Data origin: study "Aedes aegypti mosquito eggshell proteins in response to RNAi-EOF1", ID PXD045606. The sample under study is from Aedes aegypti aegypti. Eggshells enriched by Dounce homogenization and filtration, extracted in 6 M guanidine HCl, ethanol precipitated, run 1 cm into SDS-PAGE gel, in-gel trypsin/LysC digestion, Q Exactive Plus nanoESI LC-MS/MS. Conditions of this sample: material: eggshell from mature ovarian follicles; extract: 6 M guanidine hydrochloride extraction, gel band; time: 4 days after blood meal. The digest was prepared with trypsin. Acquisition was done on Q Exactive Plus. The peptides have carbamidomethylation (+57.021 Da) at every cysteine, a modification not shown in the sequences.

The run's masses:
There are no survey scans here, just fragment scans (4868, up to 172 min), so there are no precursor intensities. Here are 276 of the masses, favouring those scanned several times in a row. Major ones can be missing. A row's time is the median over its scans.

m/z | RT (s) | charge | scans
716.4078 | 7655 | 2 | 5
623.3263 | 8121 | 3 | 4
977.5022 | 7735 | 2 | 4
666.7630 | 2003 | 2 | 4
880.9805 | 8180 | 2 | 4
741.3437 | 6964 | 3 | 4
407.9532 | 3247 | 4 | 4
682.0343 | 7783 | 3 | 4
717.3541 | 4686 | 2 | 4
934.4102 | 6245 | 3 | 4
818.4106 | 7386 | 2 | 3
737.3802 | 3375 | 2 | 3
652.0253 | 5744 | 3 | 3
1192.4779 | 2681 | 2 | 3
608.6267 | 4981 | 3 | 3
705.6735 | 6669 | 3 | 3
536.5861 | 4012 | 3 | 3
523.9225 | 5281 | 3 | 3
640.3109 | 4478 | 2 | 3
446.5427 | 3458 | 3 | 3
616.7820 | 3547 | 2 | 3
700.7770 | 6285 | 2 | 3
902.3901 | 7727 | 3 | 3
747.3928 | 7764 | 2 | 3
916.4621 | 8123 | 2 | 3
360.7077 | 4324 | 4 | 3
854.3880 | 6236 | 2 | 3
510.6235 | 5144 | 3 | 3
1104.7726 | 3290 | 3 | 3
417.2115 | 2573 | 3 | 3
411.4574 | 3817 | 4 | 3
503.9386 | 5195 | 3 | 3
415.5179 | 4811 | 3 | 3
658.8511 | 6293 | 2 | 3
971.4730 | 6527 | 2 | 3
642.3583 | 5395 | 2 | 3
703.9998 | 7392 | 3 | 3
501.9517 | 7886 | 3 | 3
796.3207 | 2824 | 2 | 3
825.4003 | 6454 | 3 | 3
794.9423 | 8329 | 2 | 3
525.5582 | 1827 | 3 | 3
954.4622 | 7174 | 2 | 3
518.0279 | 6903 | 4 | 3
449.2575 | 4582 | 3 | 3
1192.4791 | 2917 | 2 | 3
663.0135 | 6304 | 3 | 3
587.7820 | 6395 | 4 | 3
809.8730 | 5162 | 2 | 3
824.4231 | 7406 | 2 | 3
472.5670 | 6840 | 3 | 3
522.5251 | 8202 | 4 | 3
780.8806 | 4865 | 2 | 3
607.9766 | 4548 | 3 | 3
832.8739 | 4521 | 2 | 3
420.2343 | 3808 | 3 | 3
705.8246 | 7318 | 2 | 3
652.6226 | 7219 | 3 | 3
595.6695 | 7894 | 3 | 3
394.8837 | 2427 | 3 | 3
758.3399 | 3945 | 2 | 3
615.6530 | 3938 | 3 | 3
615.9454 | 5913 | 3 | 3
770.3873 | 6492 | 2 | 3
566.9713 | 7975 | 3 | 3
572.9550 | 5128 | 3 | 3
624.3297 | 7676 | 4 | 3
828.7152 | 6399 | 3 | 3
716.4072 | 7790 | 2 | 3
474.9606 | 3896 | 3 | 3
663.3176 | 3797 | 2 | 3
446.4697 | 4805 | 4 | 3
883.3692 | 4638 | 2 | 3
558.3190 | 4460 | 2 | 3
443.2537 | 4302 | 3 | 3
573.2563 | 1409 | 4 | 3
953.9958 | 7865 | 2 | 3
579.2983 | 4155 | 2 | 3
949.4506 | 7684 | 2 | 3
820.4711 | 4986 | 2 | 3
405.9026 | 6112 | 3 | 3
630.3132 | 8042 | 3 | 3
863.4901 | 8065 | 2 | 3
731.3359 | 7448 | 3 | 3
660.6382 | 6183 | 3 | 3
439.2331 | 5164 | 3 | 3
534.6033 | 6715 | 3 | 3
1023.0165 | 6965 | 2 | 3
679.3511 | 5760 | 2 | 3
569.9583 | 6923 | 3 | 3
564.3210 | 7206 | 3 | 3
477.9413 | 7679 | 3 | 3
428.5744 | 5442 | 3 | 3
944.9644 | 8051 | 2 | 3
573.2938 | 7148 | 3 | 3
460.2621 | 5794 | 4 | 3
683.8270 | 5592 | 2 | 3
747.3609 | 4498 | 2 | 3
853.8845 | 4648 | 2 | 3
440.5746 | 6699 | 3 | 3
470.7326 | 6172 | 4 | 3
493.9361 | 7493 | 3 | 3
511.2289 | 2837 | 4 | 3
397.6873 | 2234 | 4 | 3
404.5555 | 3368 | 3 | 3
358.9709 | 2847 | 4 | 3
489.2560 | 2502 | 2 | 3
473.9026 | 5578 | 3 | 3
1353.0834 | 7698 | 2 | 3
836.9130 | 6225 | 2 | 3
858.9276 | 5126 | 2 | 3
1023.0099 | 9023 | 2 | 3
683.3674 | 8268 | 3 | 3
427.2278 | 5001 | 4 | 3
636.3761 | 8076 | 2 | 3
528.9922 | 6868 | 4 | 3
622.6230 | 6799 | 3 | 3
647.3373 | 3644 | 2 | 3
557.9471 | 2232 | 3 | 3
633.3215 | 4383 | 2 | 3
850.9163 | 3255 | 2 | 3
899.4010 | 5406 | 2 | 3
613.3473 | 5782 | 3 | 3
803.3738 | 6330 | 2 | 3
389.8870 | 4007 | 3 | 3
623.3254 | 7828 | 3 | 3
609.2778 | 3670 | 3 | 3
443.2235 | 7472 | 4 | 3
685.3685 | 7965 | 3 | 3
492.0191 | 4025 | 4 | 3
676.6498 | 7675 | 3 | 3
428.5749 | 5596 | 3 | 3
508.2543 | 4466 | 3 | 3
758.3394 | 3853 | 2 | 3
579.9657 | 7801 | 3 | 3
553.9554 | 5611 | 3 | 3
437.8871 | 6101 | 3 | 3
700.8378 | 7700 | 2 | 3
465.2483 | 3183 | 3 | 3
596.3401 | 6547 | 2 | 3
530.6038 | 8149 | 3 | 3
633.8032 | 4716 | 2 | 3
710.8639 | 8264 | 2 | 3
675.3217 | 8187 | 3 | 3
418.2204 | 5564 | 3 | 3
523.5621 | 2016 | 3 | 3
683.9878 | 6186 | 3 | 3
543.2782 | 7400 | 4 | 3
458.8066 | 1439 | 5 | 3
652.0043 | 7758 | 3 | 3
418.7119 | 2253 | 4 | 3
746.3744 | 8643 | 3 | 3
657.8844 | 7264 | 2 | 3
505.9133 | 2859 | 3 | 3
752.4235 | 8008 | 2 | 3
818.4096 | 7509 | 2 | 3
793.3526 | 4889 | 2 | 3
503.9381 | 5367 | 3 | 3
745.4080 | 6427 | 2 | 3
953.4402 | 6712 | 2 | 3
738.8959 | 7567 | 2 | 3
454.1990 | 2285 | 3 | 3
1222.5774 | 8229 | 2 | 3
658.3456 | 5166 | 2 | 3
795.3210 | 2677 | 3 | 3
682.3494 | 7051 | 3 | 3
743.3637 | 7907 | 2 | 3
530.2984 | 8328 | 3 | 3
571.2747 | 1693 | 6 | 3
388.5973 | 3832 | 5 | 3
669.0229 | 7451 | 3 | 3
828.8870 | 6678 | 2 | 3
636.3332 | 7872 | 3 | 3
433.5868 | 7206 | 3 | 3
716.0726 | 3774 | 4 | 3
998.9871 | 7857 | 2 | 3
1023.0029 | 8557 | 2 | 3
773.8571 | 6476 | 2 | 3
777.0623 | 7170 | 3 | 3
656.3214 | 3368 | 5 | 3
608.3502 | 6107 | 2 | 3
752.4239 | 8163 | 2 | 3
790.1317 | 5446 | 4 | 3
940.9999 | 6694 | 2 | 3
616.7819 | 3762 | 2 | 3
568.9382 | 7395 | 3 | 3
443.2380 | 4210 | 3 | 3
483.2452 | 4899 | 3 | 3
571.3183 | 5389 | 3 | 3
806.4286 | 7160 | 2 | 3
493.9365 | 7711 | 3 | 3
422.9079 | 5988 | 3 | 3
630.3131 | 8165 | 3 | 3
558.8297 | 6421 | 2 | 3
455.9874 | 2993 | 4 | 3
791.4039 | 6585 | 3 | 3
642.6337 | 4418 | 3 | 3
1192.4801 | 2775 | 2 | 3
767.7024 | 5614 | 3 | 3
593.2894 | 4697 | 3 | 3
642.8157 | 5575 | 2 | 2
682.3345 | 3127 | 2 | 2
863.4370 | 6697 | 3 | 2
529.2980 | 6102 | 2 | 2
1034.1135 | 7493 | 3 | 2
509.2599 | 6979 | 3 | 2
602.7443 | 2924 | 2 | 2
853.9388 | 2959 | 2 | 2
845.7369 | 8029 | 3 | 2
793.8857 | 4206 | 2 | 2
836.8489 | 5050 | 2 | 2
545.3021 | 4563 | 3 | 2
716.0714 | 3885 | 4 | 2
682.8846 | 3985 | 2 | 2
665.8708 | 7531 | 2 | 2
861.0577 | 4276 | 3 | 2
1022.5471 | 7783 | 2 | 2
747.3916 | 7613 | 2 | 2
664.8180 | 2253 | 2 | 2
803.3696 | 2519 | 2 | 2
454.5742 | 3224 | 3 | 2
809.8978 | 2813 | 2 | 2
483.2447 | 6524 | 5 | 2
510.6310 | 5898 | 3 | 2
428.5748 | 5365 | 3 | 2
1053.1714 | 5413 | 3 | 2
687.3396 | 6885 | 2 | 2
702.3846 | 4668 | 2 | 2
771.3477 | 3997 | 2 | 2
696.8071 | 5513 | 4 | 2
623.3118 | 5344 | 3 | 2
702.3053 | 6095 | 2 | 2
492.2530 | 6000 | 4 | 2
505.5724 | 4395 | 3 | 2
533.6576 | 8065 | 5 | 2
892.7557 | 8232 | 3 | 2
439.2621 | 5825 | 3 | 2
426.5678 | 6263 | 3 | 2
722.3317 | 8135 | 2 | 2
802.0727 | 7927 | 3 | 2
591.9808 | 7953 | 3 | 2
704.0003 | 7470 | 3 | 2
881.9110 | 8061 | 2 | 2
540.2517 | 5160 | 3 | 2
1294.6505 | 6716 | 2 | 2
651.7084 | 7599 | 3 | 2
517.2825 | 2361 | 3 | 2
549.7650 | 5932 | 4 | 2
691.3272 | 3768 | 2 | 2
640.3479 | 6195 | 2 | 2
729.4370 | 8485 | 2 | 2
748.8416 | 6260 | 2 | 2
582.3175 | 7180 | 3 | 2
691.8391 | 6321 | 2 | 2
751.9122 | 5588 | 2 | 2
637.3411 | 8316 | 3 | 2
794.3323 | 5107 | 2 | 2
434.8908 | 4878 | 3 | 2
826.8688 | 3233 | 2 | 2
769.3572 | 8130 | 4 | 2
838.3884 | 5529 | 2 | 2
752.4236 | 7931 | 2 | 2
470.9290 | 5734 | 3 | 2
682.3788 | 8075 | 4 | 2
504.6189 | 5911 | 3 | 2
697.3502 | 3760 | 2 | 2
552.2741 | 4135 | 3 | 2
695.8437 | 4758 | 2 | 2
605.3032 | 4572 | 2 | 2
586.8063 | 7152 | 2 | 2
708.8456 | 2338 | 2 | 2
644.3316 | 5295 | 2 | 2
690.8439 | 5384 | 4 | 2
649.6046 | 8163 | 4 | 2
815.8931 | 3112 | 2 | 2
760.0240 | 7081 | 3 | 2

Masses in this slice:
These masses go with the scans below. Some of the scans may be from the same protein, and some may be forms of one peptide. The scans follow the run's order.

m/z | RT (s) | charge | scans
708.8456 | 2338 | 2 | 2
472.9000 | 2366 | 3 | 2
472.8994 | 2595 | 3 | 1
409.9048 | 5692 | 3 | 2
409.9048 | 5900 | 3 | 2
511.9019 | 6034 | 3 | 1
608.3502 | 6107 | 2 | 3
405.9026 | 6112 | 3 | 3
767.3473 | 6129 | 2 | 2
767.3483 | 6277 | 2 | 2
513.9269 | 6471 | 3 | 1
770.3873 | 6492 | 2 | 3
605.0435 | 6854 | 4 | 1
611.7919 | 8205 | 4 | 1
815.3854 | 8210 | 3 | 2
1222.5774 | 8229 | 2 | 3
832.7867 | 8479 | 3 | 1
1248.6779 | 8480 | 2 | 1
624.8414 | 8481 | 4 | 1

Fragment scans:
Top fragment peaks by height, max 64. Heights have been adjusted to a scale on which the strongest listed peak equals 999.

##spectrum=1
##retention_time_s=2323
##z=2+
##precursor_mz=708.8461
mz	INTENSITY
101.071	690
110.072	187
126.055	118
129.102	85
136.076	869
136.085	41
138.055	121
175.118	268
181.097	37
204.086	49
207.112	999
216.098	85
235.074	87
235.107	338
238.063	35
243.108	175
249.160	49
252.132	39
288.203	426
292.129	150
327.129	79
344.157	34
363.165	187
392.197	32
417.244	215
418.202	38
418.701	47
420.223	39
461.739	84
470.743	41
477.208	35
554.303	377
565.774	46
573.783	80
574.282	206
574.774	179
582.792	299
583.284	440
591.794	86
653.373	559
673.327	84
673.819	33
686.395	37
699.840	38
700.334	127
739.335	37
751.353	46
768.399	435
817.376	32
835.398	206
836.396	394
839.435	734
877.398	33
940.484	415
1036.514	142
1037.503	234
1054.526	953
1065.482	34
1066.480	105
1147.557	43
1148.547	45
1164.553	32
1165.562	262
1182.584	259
Fragment assignments:
175.118,y1
288.203,y2
417.244,y3
554.303,y4
653.373,y5
768.399,y6
839.435,y7
420.223,y7++
940.484,y8
470.743,y8++
1054.526,y9
1182.584,y10
591.794,y10++
673.327,y11++
235.107,b2
363.165,b3
477.208,b4
461.739,y8-H2O++
1036.514,y9-H2O
1037.503,y9-NH3
1165.562,y10-NH3
582.792,y10-H2O++
583.284,y10-NH3++
207.112,a2
699.840,parent-H2O++
700.334,parent-NH3++
216.098,NT internal
243.108,QN internal
292.129,YQ internal
344.157,QNT internal
101.071,imm(Q)
110.072,imm(H)
136.076,imm(Y)
Likeliest peptide: AYQNTADVHEIR - firm

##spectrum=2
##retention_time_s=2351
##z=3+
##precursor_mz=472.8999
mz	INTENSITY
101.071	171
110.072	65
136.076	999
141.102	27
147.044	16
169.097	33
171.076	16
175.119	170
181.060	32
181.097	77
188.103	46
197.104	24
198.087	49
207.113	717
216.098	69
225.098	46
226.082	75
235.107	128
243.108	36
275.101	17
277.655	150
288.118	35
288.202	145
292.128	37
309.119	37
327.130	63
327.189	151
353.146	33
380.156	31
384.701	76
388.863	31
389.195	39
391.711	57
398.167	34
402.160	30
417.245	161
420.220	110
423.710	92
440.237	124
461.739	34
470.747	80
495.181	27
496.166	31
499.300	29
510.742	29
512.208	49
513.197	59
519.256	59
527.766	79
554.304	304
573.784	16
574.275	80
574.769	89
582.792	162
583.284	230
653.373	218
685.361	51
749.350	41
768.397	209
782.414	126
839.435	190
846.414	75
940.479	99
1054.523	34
The same neutral mass as scan 1, at another charge and at about the same time. Shared peaks include scan 1's y4, y5, y6, y7, y7++, y8, y8++ and y9.
Fragment assignments:
175.119,y1
288.202,y2
417.245,y3
554.304,y4
277.655,y4++
653.373,y5
327.189,y5++
768.397,y6
384.701,y6++
839.435,y7
420.220,y7++
940.479,y8
470.747,y8++
1054.523,y9
527.766,y9++
235.107,b2
461.739,y8-H2O++
519.256,y9-NH3++
582.792,y10-H2O++
583.284,y10-NH3++
207.113,a2
188.103,NT-CO internal
198.087,NT-H2O internal
216.098,NT internal
243.108,QN internal
288.118,TAD internal
292.128,YQ internal
402.160,NTAD internal
101.071,imm(Q)
110.072,imm(H)
136.076,imm(Y)
Likeliest peptide: AYQNTADVHEIR - firm

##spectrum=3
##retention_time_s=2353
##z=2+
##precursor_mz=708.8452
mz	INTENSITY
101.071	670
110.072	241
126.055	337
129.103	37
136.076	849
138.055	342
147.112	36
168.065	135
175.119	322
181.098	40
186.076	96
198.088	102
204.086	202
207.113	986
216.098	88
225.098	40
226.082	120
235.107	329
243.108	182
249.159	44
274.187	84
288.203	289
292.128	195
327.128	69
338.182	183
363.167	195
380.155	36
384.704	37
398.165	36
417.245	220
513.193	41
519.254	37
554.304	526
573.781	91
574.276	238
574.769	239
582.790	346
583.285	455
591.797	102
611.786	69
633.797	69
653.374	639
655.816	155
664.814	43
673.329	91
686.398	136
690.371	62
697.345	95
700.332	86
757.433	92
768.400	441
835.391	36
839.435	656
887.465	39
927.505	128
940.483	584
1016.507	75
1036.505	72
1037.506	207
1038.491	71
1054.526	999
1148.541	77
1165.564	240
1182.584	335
The same precursor as scan 1. Recurring here: that scan's y5, y6, y7, y8, y9, y10, y10++ and y11++.
Fragment assignments:
175.119,y1
288.203,y2
417.245,y3
554.304,y4
653.374,y5
768.400,y6
384.704,y6++
839.435,y7
940.483,y8
1054.526,y9
1182.584,y10
591.797,y10++
673.329,y11++
235.107,b2
363.167,b3
1037.506,y9-NH3
519.254,y9-NH3++
1165.564,y10-NH3
582.790,y10-H2O++
583.285,y10-NH3++
664.814,y11-NH3++
207.113,a2
700.332,parent-NH3++
198.088,NT-H2O internal
216.098,NT internal
243.108,QN internal
292.128,YQ internal
101.071,imm(Q)
110.072,imm(H)
136.076,imm(Y)
Likeliest peptide: AYQNTADVHEIR - firm

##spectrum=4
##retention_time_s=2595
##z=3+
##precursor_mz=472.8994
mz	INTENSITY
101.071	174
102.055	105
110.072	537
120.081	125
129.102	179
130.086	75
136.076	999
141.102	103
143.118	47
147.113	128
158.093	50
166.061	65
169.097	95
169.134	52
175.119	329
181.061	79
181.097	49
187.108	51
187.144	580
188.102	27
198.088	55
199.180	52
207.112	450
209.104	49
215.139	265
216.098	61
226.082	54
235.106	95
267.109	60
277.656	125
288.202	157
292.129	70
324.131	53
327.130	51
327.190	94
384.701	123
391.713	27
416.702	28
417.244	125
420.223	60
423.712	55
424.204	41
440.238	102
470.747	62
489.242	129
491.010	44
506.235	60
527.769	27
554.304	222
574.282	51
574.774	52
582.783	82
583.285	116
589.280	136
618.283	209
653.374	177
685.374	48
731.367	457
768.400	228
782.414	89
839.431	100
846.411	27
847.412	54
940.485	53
Same neutral mass as scan 3, at another charge, but 4 min later. Shared peaks include that scan's y2, y3, y4, y5, y6, y6++, y7 and y8.
Fragment assignments:
175.119,y1
288.202,y2
417.244,y3
554.304,y4
277.656,y4++
653.374,y5
327.190,y5++
768.400,y6
384.701,y6++
839.431,y7
420.223,y7++
940.485,y8
470.747,y8++
527.769,y9++
235.106,b2
158.093,y1-NH3
582.783,y10-H2O++
583.285,y10-NH3++
207.112,a2
188.102,NT-CO internal
198.088,NT-H2O internal
216.098,NT internal
267.109,HE internal
292.129,YQ internal
101.071,imm(Q)
102.055,imm(E)
110.072,imm(H)
136.076,imm(Y)
Likeliest peptide: AYQNTADVHEIR - firm

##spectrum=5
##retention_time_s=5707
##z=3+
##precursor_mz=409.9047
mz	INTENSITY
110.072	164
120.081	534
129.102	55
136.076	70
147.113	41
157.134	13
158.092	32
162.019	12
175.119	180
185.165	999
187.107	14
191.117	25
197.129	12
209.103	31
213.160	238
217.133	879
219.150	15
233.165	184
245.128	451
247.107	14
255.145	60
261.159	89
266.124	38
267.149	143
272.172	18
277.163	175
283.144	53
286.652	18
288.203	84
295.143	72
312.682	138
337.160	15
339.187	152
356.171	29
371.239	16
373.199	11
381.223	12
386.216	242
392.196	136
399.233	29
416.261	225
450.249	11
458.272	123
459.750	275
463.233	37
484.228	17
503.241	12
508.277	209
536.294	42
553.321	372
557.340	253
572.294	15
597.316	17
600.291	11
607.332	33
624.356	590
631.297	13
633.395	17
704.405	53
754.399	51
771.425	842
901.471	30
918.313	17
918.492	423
Fragment assignments:
175.119,y1
288.203,y2
416.261,y3
553.321,y4
277.163,y4++
624.356,y5
312.682,y5++
771.425,y6
386.216,y6++
918.492,y7
459.750,y7++
508.277,y8++
339.187,y8+++
213.160,b2
158.092,y1-NH3
399.233,y3-NH3
536.294,y4-NH3
607.332,y5-NH3
754.399,y6-NH3
901.471,y7-NH3
185.165,a2
197.129,VP internal
209.103,AH internal
217.133,PF-CO internal
245.128,PF internal
266.124,HQ internal
267.149,FF-CO internal
295.143,FF internal
337.160,AHQ internal
356.171,FAH internal
392.196,PFF internal
450.249,AHQL internal
463.233,PFFA internal
484.228,FAHQ internal
503.241,FFAH internal
600.291,PFFAH internal
110.072,imm(H)
120.081,imm(F)
Likeliest peptide: IVPFFAHQLR - firm

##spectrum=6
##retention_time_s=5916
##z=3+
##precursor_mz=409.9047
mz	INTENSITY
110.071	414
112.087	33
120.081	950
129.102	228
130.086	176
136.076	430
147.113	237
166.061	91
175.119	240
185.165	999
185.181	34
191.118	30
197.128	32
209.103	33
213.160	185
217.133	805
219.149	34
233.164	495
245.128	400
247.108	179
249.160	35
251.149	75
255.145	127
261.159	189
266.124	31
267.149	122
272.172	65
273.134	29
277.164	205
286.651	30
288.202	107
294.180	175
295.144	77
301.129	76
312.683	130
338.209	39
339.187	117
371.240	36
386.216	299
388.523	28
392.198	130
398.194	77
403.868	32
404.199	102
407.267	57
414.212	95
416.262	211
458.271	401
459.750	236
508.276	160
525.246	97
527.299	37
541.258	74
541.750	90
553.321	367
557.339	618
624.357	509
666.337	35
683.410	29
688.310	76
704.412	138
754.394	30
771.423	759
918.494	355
The same precursor as scan 5, but 3 min later. The peaks in common include that scan's y5, y5++, y6, y6++, y7, y7++, y8++ and y8+++.
Fragment assignments:
175.119,y1
288.202,y2
416.262,y3
553.321,y4
277.164,y4++
624.357,y5
312.683,y5++
771.423,y6
386.216,y6++
918.494,y7
459.750,y7++
508.276,y8++
339.187,y8+++
213.160,b2
527.299,b9++
754.394,y6-NH3
185.165,a2
197.128,VP internal
209.103,AH internal
217.133,PF-CO internal
245.128,PF internal
266.124,HQ internal
267.149,FF-CO internal
295.144,FF internal
392.198,PFF internal
110.071,imm(H)
112.087,imm(R-NH3)
120.081,imm(F)
Likeliest peptide: IVPFFAHQLR - firm

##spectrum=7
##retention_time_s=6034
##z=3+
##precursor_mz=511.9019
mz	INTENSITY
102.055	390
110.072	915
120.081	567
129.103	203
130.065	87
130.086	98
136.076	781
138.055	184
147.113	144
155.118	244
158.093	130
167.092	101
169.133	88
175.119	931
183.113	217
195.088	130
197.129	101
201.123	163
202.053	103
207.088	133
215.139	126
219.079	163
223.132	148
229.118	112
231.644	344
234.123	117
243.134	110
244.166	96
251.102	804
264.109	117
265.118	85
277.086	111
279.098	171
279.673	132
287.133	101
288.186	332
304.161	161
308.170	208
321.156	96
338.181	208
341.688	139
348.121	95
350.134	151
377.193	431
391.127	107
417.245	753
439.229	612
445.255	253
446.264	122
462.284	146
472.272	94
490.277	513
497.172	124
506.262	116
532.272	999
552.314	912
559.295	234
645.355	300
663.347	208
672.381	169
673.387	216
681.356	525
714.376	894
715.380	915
Fragment assignments:
175.119,y1
338.181,y2
439.229,y3
552.314,y4
681.356,y5
279.098,b2
350.134,b3
497.172,b4
158.093,y1-NH3
321.156,y2-NH3
663.347,y5-H2O
251.102,a2
348.121,AM[Oxidation]E internal
391.127,M[Oxidation]EN internal
102.055,imm(E)
136.076,imm(Y)
Likeliest peptide: DYAM[Oxidation]ENLELTYR - firm

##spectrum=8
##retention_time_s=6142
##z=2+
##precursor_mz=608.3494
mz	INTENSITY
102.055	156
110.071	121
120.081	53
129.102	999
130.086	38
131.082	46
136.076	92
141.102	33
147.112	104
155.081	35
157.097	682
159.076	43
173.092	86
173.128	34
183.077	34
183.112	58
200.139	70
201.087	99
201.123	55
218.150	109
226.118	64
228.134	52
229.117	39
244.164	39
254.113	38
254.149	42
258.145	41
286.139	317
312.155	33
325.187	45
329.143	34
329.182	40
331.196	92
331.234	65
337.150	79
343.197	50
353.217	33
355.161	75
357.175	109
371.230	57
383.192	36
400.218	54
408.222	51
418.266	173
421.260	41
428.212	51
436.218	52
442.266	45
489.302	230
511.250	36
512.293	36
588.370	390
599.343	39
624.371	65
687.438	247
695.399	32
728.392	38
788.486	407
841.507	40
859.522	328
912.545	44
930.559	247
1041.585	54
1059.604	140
Fragment assignments:
147.112,y1
218.150,y2
331.234,y3
418.266,y4
489.302,y5
588.370,y6
687.438,y7
788.486,y8
859.522,y9
930.559,y10
1059.604,y11
157.097,b2
286.139,b3
357.175,b4
428.212,b5
130.086,y1-NH3
200.139,y2-H2O
201.123,y2-NH3
841.507,y9-H2O
421.260,y9-H2O++
912.545,y10-H2O
1041.585,y11-H2O
511.250,b6-H2O
129.102,a2
258.145,a3
329.182,a4
400.218,a5
599.343,parent-H2O++
131.082,AS-CO internal
155.081,AT-H2O internal
159.076,AS internal
173.092,AT internal
183.077,EA-H2O internal
201.087,EA internal
229.117,VE internal
343.197,AATV internal
371.230,ATVV internal
102.055,imm(E)
Likeliest peptide: GVEAATVVASLAK - firm

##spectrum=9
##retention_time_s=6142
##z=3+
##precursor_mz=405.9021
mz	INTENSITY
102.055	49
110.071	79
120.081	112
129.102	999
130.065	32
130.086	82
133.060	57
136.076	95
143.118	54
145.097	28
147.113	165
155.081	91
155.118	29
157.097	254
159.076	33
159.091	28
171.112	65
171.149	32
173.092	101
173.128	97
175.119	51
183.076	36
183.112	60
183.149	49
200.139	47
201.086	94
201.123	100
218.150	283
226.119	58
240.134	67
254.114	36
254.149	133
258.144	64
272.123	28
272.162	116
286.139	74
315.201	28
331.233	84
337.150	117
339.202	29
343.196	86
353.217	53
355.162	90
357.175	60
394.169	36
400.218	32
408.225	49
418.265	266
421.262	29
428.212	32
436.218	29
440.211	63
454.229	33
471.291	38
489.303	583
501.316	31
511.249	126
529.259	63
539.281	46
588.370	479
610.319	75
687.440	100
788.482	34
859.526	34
The same neutral mass as scan 8, at another charge and at about the same time. Recurring here: scan 8's y2, y3, y4, y5, y6, y7, y8 and y9.
Fragment assignments:
147.113,y1
218.150,y2
331.233,y3
418.265,y4
489.303,y5
588.370,y6
687.440,y7
788.482,y8
859.526,y9
157.097,b2
286.139,b3
357.175,b4
428.212,b5
529.259,b6
130.086,y1-NH3
200.139,y2-H2O
201.123,y2-NH3
471.291,y5-H2O
421.262,y9-H2O++
511.249,b6-H2O
610.319,b7-H2O
129.102,a2
258.144,a3
400.218,a5
143.118,VA-CO internal
145.097,AT-CO internal
155.081,AT-H2O internal
159.076,AS internal
171.112,VA internal
173.092,AT internal
183.076,EA-H2O internal
201.086,EA internal
254.114,EAA-H2O internal
254.149,ATV-H2O internal
272.123,EAA internal
272.162,ATV internal
343.196,AATV internal
102.055,imm(E)
Likeliest peptide: GVEAATVVASLAK - firm

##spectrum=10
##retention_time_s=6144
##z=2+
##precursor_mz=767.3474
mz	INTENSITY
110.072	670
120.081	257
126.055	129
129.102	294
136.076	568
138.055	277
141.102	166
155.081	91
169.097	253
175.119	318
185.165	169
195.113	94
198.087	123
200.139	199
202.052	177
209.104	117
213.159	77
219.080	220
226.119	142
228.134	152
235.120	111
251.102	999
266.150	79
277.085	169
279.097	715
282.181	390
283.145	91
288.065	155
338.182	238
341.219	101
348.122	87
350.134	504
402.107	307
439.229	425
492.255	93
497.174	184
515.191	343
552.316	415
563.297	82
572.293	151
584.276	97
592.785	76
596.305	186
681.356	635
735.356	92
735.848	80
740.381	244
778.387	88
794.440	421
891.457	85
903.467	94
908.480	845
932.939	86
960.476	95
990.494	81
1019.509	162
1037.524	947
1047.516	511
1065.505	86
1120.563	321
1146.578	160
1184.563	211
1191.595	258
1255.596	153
Same neutral mass as scan 7, at another charge, but 2 min later. Shared peaks include that scan's b2, b3, b4, y1, y2, y3, y4 and y5.
Fragment assignments:
175.119,y1
338.182,y2
439.229,y3
552.316,y4
681.356,y5
794.440,y6
908.480,y7
1037.524,y8
1184.563,y9
592.785,y9++
1255.596,y10
279.097,b2
350.134,b3
497.174,b4
891.457,y7-NH3
1019.509,y8-H2O
1120.563,y9-CH4SO
584.276,y9-NH3++
1191.595,y10-CH4SO
251.102,a2
200.139,NL-CO internal
219.080,AM[Oxidation] internal
228.134,NL internal
277.085,M[Oxidation]E internal
348.122,AM[Oxidation]E internal
136.076,imm(Y)
Likeliest peptide: DYAM[Oxidation]ENLELTYR - firm

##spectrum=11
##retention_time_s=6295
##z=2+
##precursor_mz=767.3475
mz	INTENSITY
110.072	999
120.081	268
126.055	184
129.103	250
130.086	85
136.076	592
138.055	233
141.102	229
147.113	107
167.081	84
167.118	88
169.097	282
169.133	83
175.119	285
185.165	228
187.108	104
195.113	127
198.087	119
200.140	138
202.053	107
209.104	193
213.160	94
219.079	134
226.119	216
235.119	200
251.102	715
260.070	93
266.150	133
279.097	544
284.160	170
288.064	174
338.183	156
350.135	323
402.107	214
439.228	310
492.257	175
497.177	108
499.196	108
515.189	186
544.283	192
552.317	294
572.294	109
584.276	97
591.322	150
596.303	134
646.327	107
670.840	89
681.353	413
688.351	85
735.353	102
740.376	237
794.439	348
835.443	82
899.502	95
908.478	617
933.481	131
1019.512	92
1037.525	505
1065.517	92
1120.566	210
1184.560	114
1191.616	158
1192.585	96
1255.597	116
Same precursor as scan 10, but 3 min later. The peaks in common include scan 10's y3, y4, y5, y6, y7, y8, y9 and y10.
Fragment assignments:
175.119,y1
338.183,y2
439.228,y3
552.317,y4
681.353,y5
794.439,y6
908.478,y7
1037.525,y8
1184.560,y9
1255.597,y10
279.097,b2
350.135,b3
1019.512,y8-H2O
1120.566,y9-CH4SO
584.276,y9-NH3++
251.102,a2
735.353,parent-CH4SO++
219.079,AM[Oxidation] internal
136.076,imm(Y)
Likeliest peptide: DYAM[Oxidation]ENLELTYR - firm

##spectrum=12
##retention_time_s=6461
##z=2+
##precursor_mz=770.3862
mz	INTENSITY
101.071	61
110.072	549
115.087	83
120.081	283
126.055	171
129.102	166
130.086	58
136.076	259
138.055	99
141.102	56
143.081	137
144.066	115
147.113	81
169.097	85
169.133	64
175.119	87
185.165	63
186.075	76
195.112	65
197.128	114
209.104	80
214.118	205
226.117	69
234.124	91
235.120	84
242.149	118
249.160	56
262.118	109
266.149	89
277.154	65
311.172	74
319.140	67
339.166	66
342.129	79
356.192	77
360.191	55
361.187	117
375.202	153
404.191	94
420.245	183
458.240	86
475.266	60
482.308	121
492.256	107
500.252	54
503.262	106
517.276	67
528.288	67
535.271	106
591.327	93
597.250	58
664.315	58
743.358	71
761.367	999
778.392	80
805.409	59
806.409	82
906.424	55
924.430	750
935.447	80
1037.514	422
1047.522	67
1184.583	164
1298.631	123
Fragment assignments:
147.113,y1
420.245,y4
535.271,y5
664.315,y6
761.367,y7
924.430,y8
1037.514,y9
1184.583,y10
1298.631,y11
143.081,b2
242.149,b3
356.192,b4
503.262,b5
129.102,y1-H2O
130.086,y1-NH3
743.358,y7-H2O
906.424,y8-H2O
339.166,b4-NH3
115.087,a2
475.266,a5
214.118,VN internal
234.124,NF-CO internal
249.160,LY-CO internal
262.118,NF internal
277.154,LY internal
342.129,PED internal
361.187,VNF internal
375.202,NFL internal
120.081,imm(F)
136.076,imm(Y)
Likeliest peptide: AAVNFLYPEDSSVK - firm

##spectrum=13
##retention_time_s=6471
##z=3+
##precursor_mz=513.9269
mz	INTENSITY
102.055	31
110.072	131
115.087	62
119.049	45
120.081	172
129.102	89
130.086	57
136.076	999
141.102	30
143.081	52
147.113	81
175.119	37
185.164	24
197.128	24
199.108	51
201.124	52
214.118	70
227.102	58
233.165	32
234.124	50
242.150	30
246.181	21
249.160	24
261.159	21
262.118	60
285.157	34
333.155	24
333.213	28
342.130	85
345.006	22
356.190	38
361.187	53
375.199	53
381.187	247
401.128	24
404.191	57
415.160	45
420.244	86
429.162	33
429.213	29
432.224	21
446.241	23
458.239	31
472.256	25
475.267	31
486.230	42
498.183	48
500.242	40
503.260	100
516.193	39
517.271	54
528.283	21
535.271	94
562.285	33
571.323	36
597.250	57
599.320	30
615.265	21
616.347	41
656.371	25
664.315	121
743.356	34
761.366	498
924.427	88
The same neutral mass as scan 12, in a different charge state and at about the same time. The peaks in common include scan 12's b4, b5, y1, y4, y5, y6, y7 and y8.
Fragment assignments:
147.113,y1
246.181,y2
333.213,y3
420.244,y4
535.271,y5
664.315,y6
761.366,y7
381.187,y7++
924.427,y8
143.081,b2
242.150,b3
356.190,b4
503.260,b5
616.347,b6
129.102,y1-H2O
130.086,y1-NH3
743.356,y7-H2O
486.230,b5-NH3
599.320,b6-NH3
115.087,a2
475.267,a5
199.108,PE-CO internal
214.118,VN internal
227.102,PE internal
233.165,FL-CO internal
234.124,NF-CO internal
261.159,FL internal
262.118,NF internal
285.157,AVN internal
342.130,PED internal
361.187,VNF internal
375.199,NFL internal
429.162,PEDS internal
432.224,AVNF internal
516.193,PEDSS internal
615.265,PEDSSV internal
102.055,imm(E)
120.081,imm(F)
136.076,imm(Y)
Likeliest peptide: AAVNFLYPEDSSVK - firm

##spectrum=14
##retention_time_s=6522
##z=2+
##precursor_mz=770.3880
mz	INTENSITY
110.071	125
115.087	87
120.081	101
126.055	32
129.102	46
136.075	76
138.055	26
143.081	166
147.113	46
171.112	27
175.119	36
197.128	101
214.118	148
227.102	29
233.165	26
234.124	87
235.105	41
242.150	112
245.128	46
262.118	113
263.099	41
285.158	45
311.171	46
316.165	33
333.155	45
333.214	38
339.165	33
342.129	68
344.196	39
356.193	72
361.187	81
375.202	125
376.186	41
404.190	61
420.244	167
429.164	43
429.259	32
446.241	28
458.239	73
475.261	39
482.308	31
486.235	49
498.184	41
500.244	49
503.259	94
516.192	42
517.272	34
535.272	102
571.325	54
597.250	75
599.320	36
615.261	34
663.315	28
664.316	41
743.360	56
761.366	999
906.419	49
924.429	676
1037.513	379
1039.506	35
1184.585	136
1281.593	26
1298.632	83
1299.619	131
Same neutral mass as scan 13, in a different charge state. Shared peaks include scan 13's b5, y1, y3, y4, y5, y6, y7 and y8.
Fragment assignments:
147.113,y1
333.214,y3
420.244,y4
535.272,y5
664.316,y6
761.366,y7
924.429,y8
1037.513,y9
1184.585,y10
1298.632,y11
143.081,b2
242.150,b3
356.193,b4
503.259,b5
129.102,y1-H2O
743.360,y7-H2O
906.419,y8-H2O
1281.593,y11-NH3
339.165,b4-NH3
486.235,b5-NH3
599.320,b6-NH3
115.087,a2
171.112,AV internal
214.118,VN internal
227.102,PE internal
234.124,NF-CO internal
262.118,NF internal
285.158,AVN internal
342.129,PED internal
361.187,VNF internal
375.202,NFL internal
429.164,PEDS internal
516.192,PEDSS internal
615.261,PEDSSV internal
120.081,imm(F)
136.075,imm(Y)
Likeliest peptide: AAVNFLYPEDSSVK - firm

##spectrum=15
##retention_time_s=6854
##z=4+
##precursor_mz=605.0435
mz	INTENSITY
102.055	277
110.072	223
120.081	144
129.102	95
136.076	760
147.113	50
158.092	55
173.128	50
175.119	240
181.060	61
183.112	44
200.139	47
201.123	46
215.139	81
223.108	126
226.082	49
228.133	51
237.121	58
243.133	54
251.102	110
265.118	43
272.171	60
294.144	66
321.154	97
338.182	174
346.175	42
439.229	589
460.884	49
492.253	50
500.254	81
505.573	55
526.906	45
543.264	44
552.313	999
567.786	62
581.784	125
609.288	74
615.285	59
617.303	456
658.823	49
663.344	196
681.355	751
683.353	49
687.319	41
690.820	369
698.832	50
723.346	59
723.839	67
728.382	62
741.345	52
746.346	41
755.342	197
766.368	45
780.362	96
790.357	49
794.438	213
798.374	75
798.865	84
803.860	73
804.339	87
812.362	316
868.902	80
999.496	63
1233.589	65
Compared with scan 7, this peptide measures about 883.46 Da heavier. Shared peaks include scan 7's y1, y2, y3, y4 and y5. Moved by the same mass: scan 7's b3 to 1233.589 (b10 here).
Fragment assignments:
175.119,y1
338.182,y2
439.229,y3
552.313,y4
681.355,y5
794.438,y6
251.102,b2
615.285,b5
999.496,b8
500.254,b8++
581.784,b9++
1233.589,b10
617.303,b10++
690.820,b11++
460.884,b11+++
755.342,b12++
812.362,b13++
868.902,b14++
158.092,y1-NH3
321.154,y2-NH3
663.344,y5-H2O
346.175,b3-H2O
223.108,a2
173.128,SI-CO internal
183.112,SI-H2O internal
200.139,IN-CO internal
201.123,SI internal
215.139,LT internal
228.133,IN internal
237.121,TY-CO internal
243.133,LE internal
265.118,TY internal
102.055,imm(E)
110.072,imm(H)
136.076,imm(Y)
Likeliest peptide: YSINHIRDYAM[Oxidation]ENLELTYR - firm

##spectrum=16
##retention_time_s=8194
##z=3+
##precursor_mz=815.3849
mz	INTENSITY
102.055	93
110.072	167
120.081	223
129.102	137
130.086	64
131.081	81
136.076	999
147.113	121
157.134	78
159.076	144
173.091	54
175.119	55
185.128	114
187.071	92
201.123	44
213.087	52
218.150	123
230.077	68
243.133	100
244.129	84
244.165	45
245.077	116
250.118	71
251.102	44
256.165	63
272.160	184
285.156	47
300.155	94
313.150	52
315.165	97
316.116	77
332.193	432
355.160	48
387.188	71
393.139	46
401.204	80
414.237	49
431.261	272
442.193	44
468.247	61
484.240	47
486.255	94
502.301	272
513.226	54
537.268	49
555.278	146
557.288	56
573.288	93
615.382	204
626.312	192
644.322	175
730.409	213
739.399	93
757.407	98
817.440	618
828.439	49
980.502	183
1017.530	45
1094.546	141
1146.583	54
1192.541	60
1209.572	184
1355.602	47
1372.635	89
Fragment assignments:
147.113,y1
218.150,y2
332.193,y3
431.261,y4
502.301,y5
615.382,y6
730.409,y7
817.440,y8
980.502,y9
1094.546,y10
1209.572,y11
1372.635,y12
159.076,b2
272.160,b3
401.204,b4
573.288,b6
644.322,b7
757.407,b8
828.439,b9
129.102,y1-H2O
130.086,y1-NH3
201.123,y2-NH3
315.165,y3-NH3
414.237,y4-NH3
1192.541,y11-NH3
1355.602,y12-NH3
484.240,b5-H2O
555.278,b6-H2O
626.312,b7-H2O
739.399,b8-H2O
131.081,a2
244.165,a3
157.134,AI-CO internal
173.091,TA internal
185.128,AI internal
187.071,AD internal
230.077,DN internal
243.133,IE internal
244.129,TAA internal
245.077,DE internal
251.102,YS internal
256.165,AAL internal
285.156,AVN internal
300.155,LAD internal
316.116,ADE internal
387.188,SDLA internal
393.139,YDN internal
102.055,imm(E)
136.076,imm(Y)
Likeliest peptide: SAIETAALADEYDNYSDLAVNAK - firm

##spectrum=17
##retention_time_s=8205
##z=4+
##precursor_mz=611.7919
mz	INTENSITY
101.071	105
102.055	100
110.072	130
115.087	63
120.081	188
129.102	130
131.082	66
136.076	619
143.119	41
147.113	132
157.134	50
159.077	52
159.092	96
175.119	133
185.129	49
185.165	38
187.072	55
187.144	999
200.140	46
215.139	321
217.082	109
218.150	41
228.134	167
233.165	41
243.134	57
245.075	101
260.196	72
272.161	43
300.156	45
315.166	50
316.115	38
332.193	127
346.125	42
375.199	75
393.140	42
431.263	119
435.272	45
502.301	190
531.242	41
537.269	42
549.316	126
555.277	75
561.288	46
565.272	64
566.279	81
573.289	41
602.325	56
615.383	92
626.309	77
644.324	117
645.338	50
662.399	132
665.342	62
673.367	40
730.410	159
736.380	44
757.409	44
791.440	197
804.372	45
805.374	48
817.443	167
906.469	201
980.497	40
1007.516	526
The same neutral mass as scan 16, in a different charge state and at about the same time. Shared peaks include that scan's y2, y3, y4, y5, y6, y7, y8 and y9.
Fragment assignments:
147.113,y1
218.150,y2
332.193,y3
431.263,y4
502.301,y5
615.383,y6
730.410,y7
817.443,y8
980.497,y9
159.077,b2
272.161,b3
573.289,b6
644.324,b7
757.409,b8
129.102,y1-H2O
200.140,y2-H2O
315.166,y3-NH3
555.277,b6-H2O
626.309,b7-H2O
131.082,a2
300.156,LAD internal
316.115,ADE internal
393.140,YDN internal
102.055,imm(E)
136.076,imm(Y)
Likeliest peptide: SAIETAALADEYDNYSDLAVNAK - firm

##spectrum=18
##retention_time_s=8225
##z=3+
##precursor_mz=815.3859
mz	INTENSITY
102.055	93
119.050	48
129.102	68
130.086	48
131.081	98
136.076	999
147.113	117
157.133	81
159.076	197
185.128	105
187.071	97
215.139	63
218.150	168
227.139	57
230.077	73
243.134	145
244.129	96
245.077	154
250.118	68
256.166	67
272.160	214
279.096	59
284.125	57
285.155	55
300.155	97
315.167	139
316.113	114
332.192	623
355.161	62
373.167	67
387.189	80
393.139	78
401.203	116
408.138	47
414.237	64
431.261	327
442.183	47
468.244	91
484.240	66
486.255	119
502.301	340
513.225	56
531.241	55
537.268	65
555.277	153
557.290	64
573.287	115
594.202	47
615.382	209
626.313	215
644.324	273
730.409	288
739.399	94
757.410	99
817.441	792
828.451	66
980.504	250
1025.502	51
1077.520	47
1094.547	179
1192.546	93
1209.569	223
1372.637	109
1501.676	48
Same neutral mass as scan 17, in a different charge state and at about the same time. The peaks in common include scan 17's y2, y3, y4, y5, y6, y7, y8 and y9.
Fragment assignments:
147.113,y1
218.150,y2
332.192,y3
431.261,y4
502.301,y5
615.382,y6
730.409,y7
817.441,y8
980.504,y9
1094.547,y10
1209.569,y11
1372.637,y12
1501.676,y13
159.076,b2
272.160,b3
401.203,b4
573.287,b6
644.324,b7
757.410,b8
828.451,b9
129.102,y1-H2O
130.086,y1-NH3
315.167,y3-NH3
414.237,y4-NH3
1077.520,y10-NH3
1192.546,y11-NH3
484.240,b5-H2O
555.277,b6-H2O
626.313,b7-H2O
739.399,b8-H2O
131.081,a2
157.133,AI-CO internal
185.128,AI internal
187.071,AD internal
215.139,IE-CO internal
230.077,DN internal
243.134,IE internal
244.129,TAA internal
245.077,DE internal
256.166,AAL internal
279.096,YD internal
285.155,AVN internal
300.155,LAD internal
316.113,ADE internal
387.189,SDLA internal
393.139,YDN internal
408.138,DEY internal
102.055,imm(E)
136.076,imm(Y)
Likeliest peptide: SAIETAALADEYDNYSDLAVNAK - firm

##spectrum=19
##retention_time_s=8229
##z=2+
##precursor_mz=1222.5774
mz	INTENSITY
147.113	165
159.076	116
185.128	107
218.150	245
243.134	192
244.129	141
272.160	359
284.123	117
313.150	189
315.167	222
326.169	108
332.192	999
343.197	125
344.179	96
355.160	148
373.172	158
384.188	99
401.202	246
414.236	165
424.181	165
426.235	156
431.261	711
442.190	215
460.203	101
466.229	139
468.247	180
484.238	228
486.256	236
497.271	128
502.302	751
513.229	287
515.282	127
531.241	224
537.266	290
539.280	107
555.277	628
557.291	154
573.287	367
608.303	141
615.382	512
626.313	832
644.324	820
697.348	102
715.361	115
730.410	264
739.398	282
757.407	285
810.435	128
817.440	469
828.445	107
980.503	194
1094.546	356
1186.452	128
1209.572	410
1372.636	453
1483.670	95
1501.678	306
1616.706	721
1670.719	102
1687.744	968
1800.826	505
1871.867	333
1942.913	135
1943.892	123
The same neutral mass as scan 17, in a different charge state and at about the same time. Shared peaks include scan 17's y2, y3, y4, y5, y6, y7, y8 and y9.
Fragment assignments:
147.113,y1
218.150,y2
332.192,y3
431.261,y4
502.302,y5
615.382,y6
730.410,y7
817.440,y8
980.503,y9
1094.546,y10
1209.572,y11
1372.636,y12
1501.678,y13
1616.706,y14
1687.744,y15
1800.826,y16
1871.867,y17
1942.913,y18
159.076,b2
272.160,b3
401.202,b4
573.287,b6
644.324,b7
757.407,b8
828.445,b9
315.167,y3-NH3
414.236,y4-NH3
1483.670,y13-H2O
1670.719,y15-NH3
484.238,b5-H2O
555.277,b6-H2O
626.313,b7-H2O
739.398,b8-H2O
810.435,b9-H2O
185.128,AI internal
243.134,IE internal
244.129,TAA internal
326.169,IET-H2O internal
344.179,IET internal
373.172,ETAA internal
Likeliest peptide: SAIETAALADEYDNYSDLAVNAK - firm

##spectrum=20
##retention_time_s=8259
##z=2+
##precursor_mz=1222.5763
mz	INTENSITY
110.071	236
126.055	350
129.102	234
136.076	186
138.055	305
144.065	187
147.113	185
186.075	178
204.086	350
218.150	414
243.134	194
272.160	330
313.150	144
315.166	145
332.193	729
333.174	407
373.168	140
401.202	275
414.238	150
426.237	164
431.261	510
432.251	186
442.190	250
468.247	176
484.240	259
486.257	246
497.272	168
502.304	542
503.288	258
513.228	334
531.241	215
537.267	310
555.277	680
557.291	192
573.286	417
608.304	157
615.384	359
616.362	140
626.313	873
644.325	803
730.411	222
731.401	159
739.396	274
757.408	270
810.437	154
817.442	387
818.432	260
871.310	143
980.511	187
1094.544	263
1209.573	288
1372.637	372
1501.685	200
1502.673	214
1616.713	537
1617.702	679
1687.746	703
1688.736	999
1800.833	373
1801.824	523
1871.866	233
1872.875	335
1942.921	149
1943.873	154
The same neutral mass as scan 17, in a different charge state. The peaks in common include that scan's y2, y3, y4, y5, y6, y7, y8 and y9.
Fragment assignments:
147.113,y1
218.150,y2
332.193,y3
431.261,y4
502.304,y5
615.384,y6
730.411,y7
817.442,y8
980.511,y9
1094.544,y10
1209.573,y11
1372.637,y12
1501.685,y13
1616.713,y14
1687.746,y15
1800.833,y16
1871.866,y17
1942.921,y18
272.160,b3
401.202,b4
573.286,b6
644.325,b7
757.408,b8
129.102,y1-H2O
315.166,y3-NH3
414.238,y4-NH3
484.240,b5-H2O
555.277,b6-H2O
626.313,b7-H2O
739.396,b8-H2O
810.437,b9-H2O
243.134,IE internal
136.076,imm(Y)
1688.736,y15 13C
1801.824,y16 13C
1872.875,y17 13C
Likeliest peptide: SAIETAALADEYDNYSDLAVNAK - firm

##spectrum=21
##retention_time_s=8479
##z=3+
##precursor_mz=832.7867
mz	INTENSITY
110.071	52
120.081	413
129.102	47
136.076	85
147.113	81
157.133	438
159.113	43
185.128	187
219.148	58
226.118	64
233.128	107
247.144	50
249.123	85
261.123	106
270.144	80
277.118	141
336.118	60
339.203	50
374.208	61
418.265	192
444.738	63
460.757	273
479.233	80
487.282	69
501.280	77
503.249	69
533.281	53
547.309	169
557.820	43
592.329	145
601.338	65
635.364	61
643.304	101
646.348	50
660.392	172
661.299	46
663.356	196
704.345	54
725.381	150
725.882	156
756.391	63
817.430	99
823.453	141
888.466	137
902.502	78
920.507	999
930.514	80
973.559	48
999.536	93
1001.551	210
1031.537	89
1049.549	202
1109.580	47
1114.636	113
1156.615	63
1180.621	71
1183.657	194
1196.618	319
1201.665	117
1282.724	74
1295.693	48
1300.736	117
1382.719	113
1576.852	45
Fragment assignments:
147.113,y1
418.265,y4
547.309,y5
660.392,y6
823.453,y7
920.507,y8
460.757,y8++
1049.549,y9
1196.618,y10
1295.693,y11
1382.719,y12
1156.615,y21++
185.128,b2
663.356,b7
888.466,b9
444.738,b9++
1001.551,b10
501.280,b10++
1114.636,b11
557.820,b11++
1201.665,b12
601.338,b12++
1300.736,b13
1576.852,b15
129.102,y1-H2O
902.502,y8-H2O
1031.537,y9-H2O
1183.657,b12-H2O
592.329,b12-H2O++
1282.724,b13-H2O
157.133,a2
635.364,a7
973.559,a10
219.148,VF-CO internal
226.118,PQ internal
233.128,PY-CO internal
247.144,VF internal
249.123,FE-CO internal
261.123,PY internal
277.118,FE internal
339.203,PQI internal
374.208,PYL internal
503.249,EPYL internal
110.071,imm(H)
120.081,imm(F)
136.076,imm(Y)
Likeliest peptide: ALGNLGHPQILSVFEPYLEGTIK - firm

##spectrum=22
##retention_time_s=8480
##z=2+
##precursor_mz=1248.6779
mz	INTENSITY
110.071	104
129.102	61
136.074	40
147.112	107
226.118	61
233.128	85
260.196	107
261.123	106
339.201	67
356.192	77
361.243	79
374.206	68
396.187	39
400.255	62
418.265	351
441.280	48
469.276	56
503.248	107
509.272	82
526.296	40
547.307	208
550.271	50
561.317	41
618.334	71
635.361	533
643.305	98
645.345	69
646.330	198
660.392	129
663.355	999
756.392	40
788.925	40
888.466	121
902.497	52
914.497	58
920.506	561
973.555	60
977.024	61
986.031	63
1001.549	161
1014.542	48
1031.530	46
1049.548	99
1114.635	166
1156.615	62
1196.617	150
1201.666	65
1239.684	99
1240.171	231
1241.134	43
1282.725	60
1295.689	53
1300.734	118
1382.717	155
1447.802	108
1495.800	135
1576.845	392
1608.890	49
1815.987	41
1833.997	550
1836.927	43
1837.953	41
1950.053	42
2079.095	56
Same neutral mass as scan 21, at another charge and at about the same time. Shared peaks include scan 21's y5, y6, y8, y9, y10, y11, y12 and y21++.
Fragment assignments:
147.112,y1
260.196,y2
361.243,y3
418.265,y4
547.307,y5
660.392,y6
920.506,y8
1049.548,y9
1196.617,y10
1295.689,y11
1382.717,y12
1495.800,y13
1608.890,y14
1833.997,y16
986.031,y17++
1014.542,y18++
1156.615,y21++
356.192,b4
469.276,b5
526.296,b6
663.355,b7
888.466,b9
1001.549,b10
1114.635,b11
1201.666,b12
1300.734,b13
1447.802,b14
1576.845,b15
788.925,b15++
1950.053,b18
2079.095,b19
129.102,y1-H2O
400.255,y4-H2O
902.497,y8-H2O
1031.530,y9-H2O
1815.987,y16-H2O
977.024,y17-H2O++
509.272,b6-NH3
645.345,b7-H2O
646.330,b7-NH3
1282.725,b13-H2O
441.280,a5
635.361,a7
973.555,a10
1240.171,parent-NH3++
226.118,PQ internal
233.128,PY-CO internal
261.123,PY internal
339.201,PQI internal
374.206,PYL internal
503.248,EPYL internal
110.071,imm(H)
136.074,imm(Y)
Likeliest peptide: ALGNLGHPQILSVFEPYLEGTIK - firm

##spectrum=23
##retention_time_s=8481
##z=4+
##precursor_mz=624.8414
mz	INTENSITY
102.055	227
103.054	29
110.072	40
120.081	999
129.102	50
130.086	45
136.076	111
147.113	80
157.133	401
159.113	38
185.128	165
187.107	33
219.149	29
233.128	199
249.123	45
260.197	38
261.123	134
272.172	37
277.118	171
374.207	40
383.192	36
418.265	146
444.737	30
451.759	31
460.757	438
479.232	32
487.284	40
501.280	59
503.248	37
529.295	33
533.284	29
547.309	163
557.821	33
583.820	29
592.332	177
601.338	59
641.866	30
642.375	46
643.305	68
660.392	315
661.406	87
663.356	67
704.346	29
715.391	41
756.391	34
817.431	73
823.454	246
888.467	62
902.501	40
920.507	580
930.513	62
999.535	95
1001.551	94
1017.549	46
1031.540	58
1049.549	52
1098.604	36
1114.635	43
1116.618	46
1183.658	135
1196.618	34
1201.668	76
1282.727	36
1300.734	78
Same neutral mass as scan 21, at another charge and at about the same time. The peaks in common include scan 21's y4, y5, y6, y7, y8, y8++, y9 and y10.
Fragment assignments:
147.113,y1
260.197,y2
418.265,y4
547.309,y5
660.392,y6
823.454,y7
920.507,y8
460.757,y8++
1049.549,y9
1196.618,y10
185.128,b2
663.356,b7
888.467,b9
444.737,b9++
1001.551,b10
501.280,b10++
1114.635,b11
557.821,b11++
1201.668,b12
601.338,b12++
1300.734,b13
129.102,y1-H2O
130.086,y1-NH3
529.295,y5-H2O
642.375,y6-H2O
902.501,y8-H2O
1031.540,y9-H2O
1183.658,b12-H2O
592.332,b12-H2O++
1282.727,b13-H2O
641.866,b13-H2O++
157.133,a2
159.113,SV-CO internal
187.107,SV internal
233.128,PY-CO internal
249.123,FE-CO internal
261.123,PY internal
277.118,FE internal
374.207,PYL internal
503.248,EPYL internal
102.055,imm(E)
110.072,imm(H)
120.081,imm(F)
136.076,imm(Y)
Likeliest peptide: ALGNLGHPQILSVFEPYLEGTIK - firm

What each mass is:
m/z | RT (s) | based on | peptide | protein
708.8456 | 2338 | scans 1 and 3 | AYQNTADVHEIR | AAEL006138-PA (A0A1S4FCW2)
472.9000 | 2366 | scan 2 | AYQNTADVHEIR | AAEL006138-PA (A0A1S4FCW2)
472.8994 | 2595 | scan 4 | AYQNTADVHEIR | AAEL006138-PA (A0A1S4FCW2)
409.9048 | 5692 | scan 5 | IVPFFAHQLR | AAEL006138-PA (A0A1S4FCW2)
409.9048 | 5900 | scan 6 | IVPFFAHQLR | AAEL006138-PA (A0A1S4FCW2)
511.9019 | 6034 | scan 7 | DYAM[Oxidation]ENLELTYR | AAEL006138-PA (A0A1S4FCW2)
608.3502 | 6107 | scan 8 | GVEAATVVASLAK | AAEL006138-PA (A0A1S4FCW2)
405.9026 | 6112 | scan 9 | GVEAATVVASLAK | AAEL006138-PA (A0A1S4FCW2)
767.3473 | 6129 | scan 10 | DYAM[Oxidation]ENLELTYR | AAEL006138-PA (A0A1S4FCW2)
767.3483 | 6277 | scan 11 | DYAM[Oxidation]ENLELTYR | AAEL006138-PA (A0A1S4FCW2)
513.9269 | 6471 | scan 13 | AAVNFLYPEDSSVK | AAEL006138-PA (A0A1S4FCW2)
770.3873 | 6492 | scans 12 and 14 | AAVNFLYPEDSSVK | AAEL006138-PA (A0A1S4FCW2)
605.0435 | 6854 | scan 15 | YSINHIRDYAM[Oxidation]ENLELTYR | AAEL006138-PA (A0A1S4FCW2)
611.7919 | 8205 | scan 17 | SAIETAALADEYDNYSDLAVNAK | AAEL006138-PA (A0A1S4FCW2)
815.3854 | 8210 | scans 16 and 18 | SAIETAALADEYDNYSDLAVNAK | AAEL006138-PA (A0A1S4FCW2)
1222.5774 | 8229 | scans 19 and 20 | SAIETAALADEYDNYSDLAVNAK | AAEL006138-PA (A0A1S4FCW2)
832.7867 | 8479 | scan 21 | ALGNLGHPQILSVFEPYLEGTIK | AAEL006138-PA (A0A1S4FCW2)
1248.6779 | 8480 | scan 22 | ALGNLGHPQILSVFEPYLEGTIK | AAEL006138-PA (A0A1S4FCW2)
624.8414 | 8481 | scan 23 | ALGNLGHPQILSVFEPYLEGTIK | AAEL006138-PA (A0A1S4FCW2)

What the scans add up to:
- Scans 1, 2, 3, 4, 5, 6, 7, 8, 9, 10, 11, 12, 13, 14, 15, 16, 17, 18, 19, 20, 21, 22 and 23: 8 peptides of AAEL006138-PA (AaeL_AAEL006138, A0A1S4FCW2). These scans cover residues 696-708, 782-791, 808-830, 861-872 and 910-965 of its 2142 residues.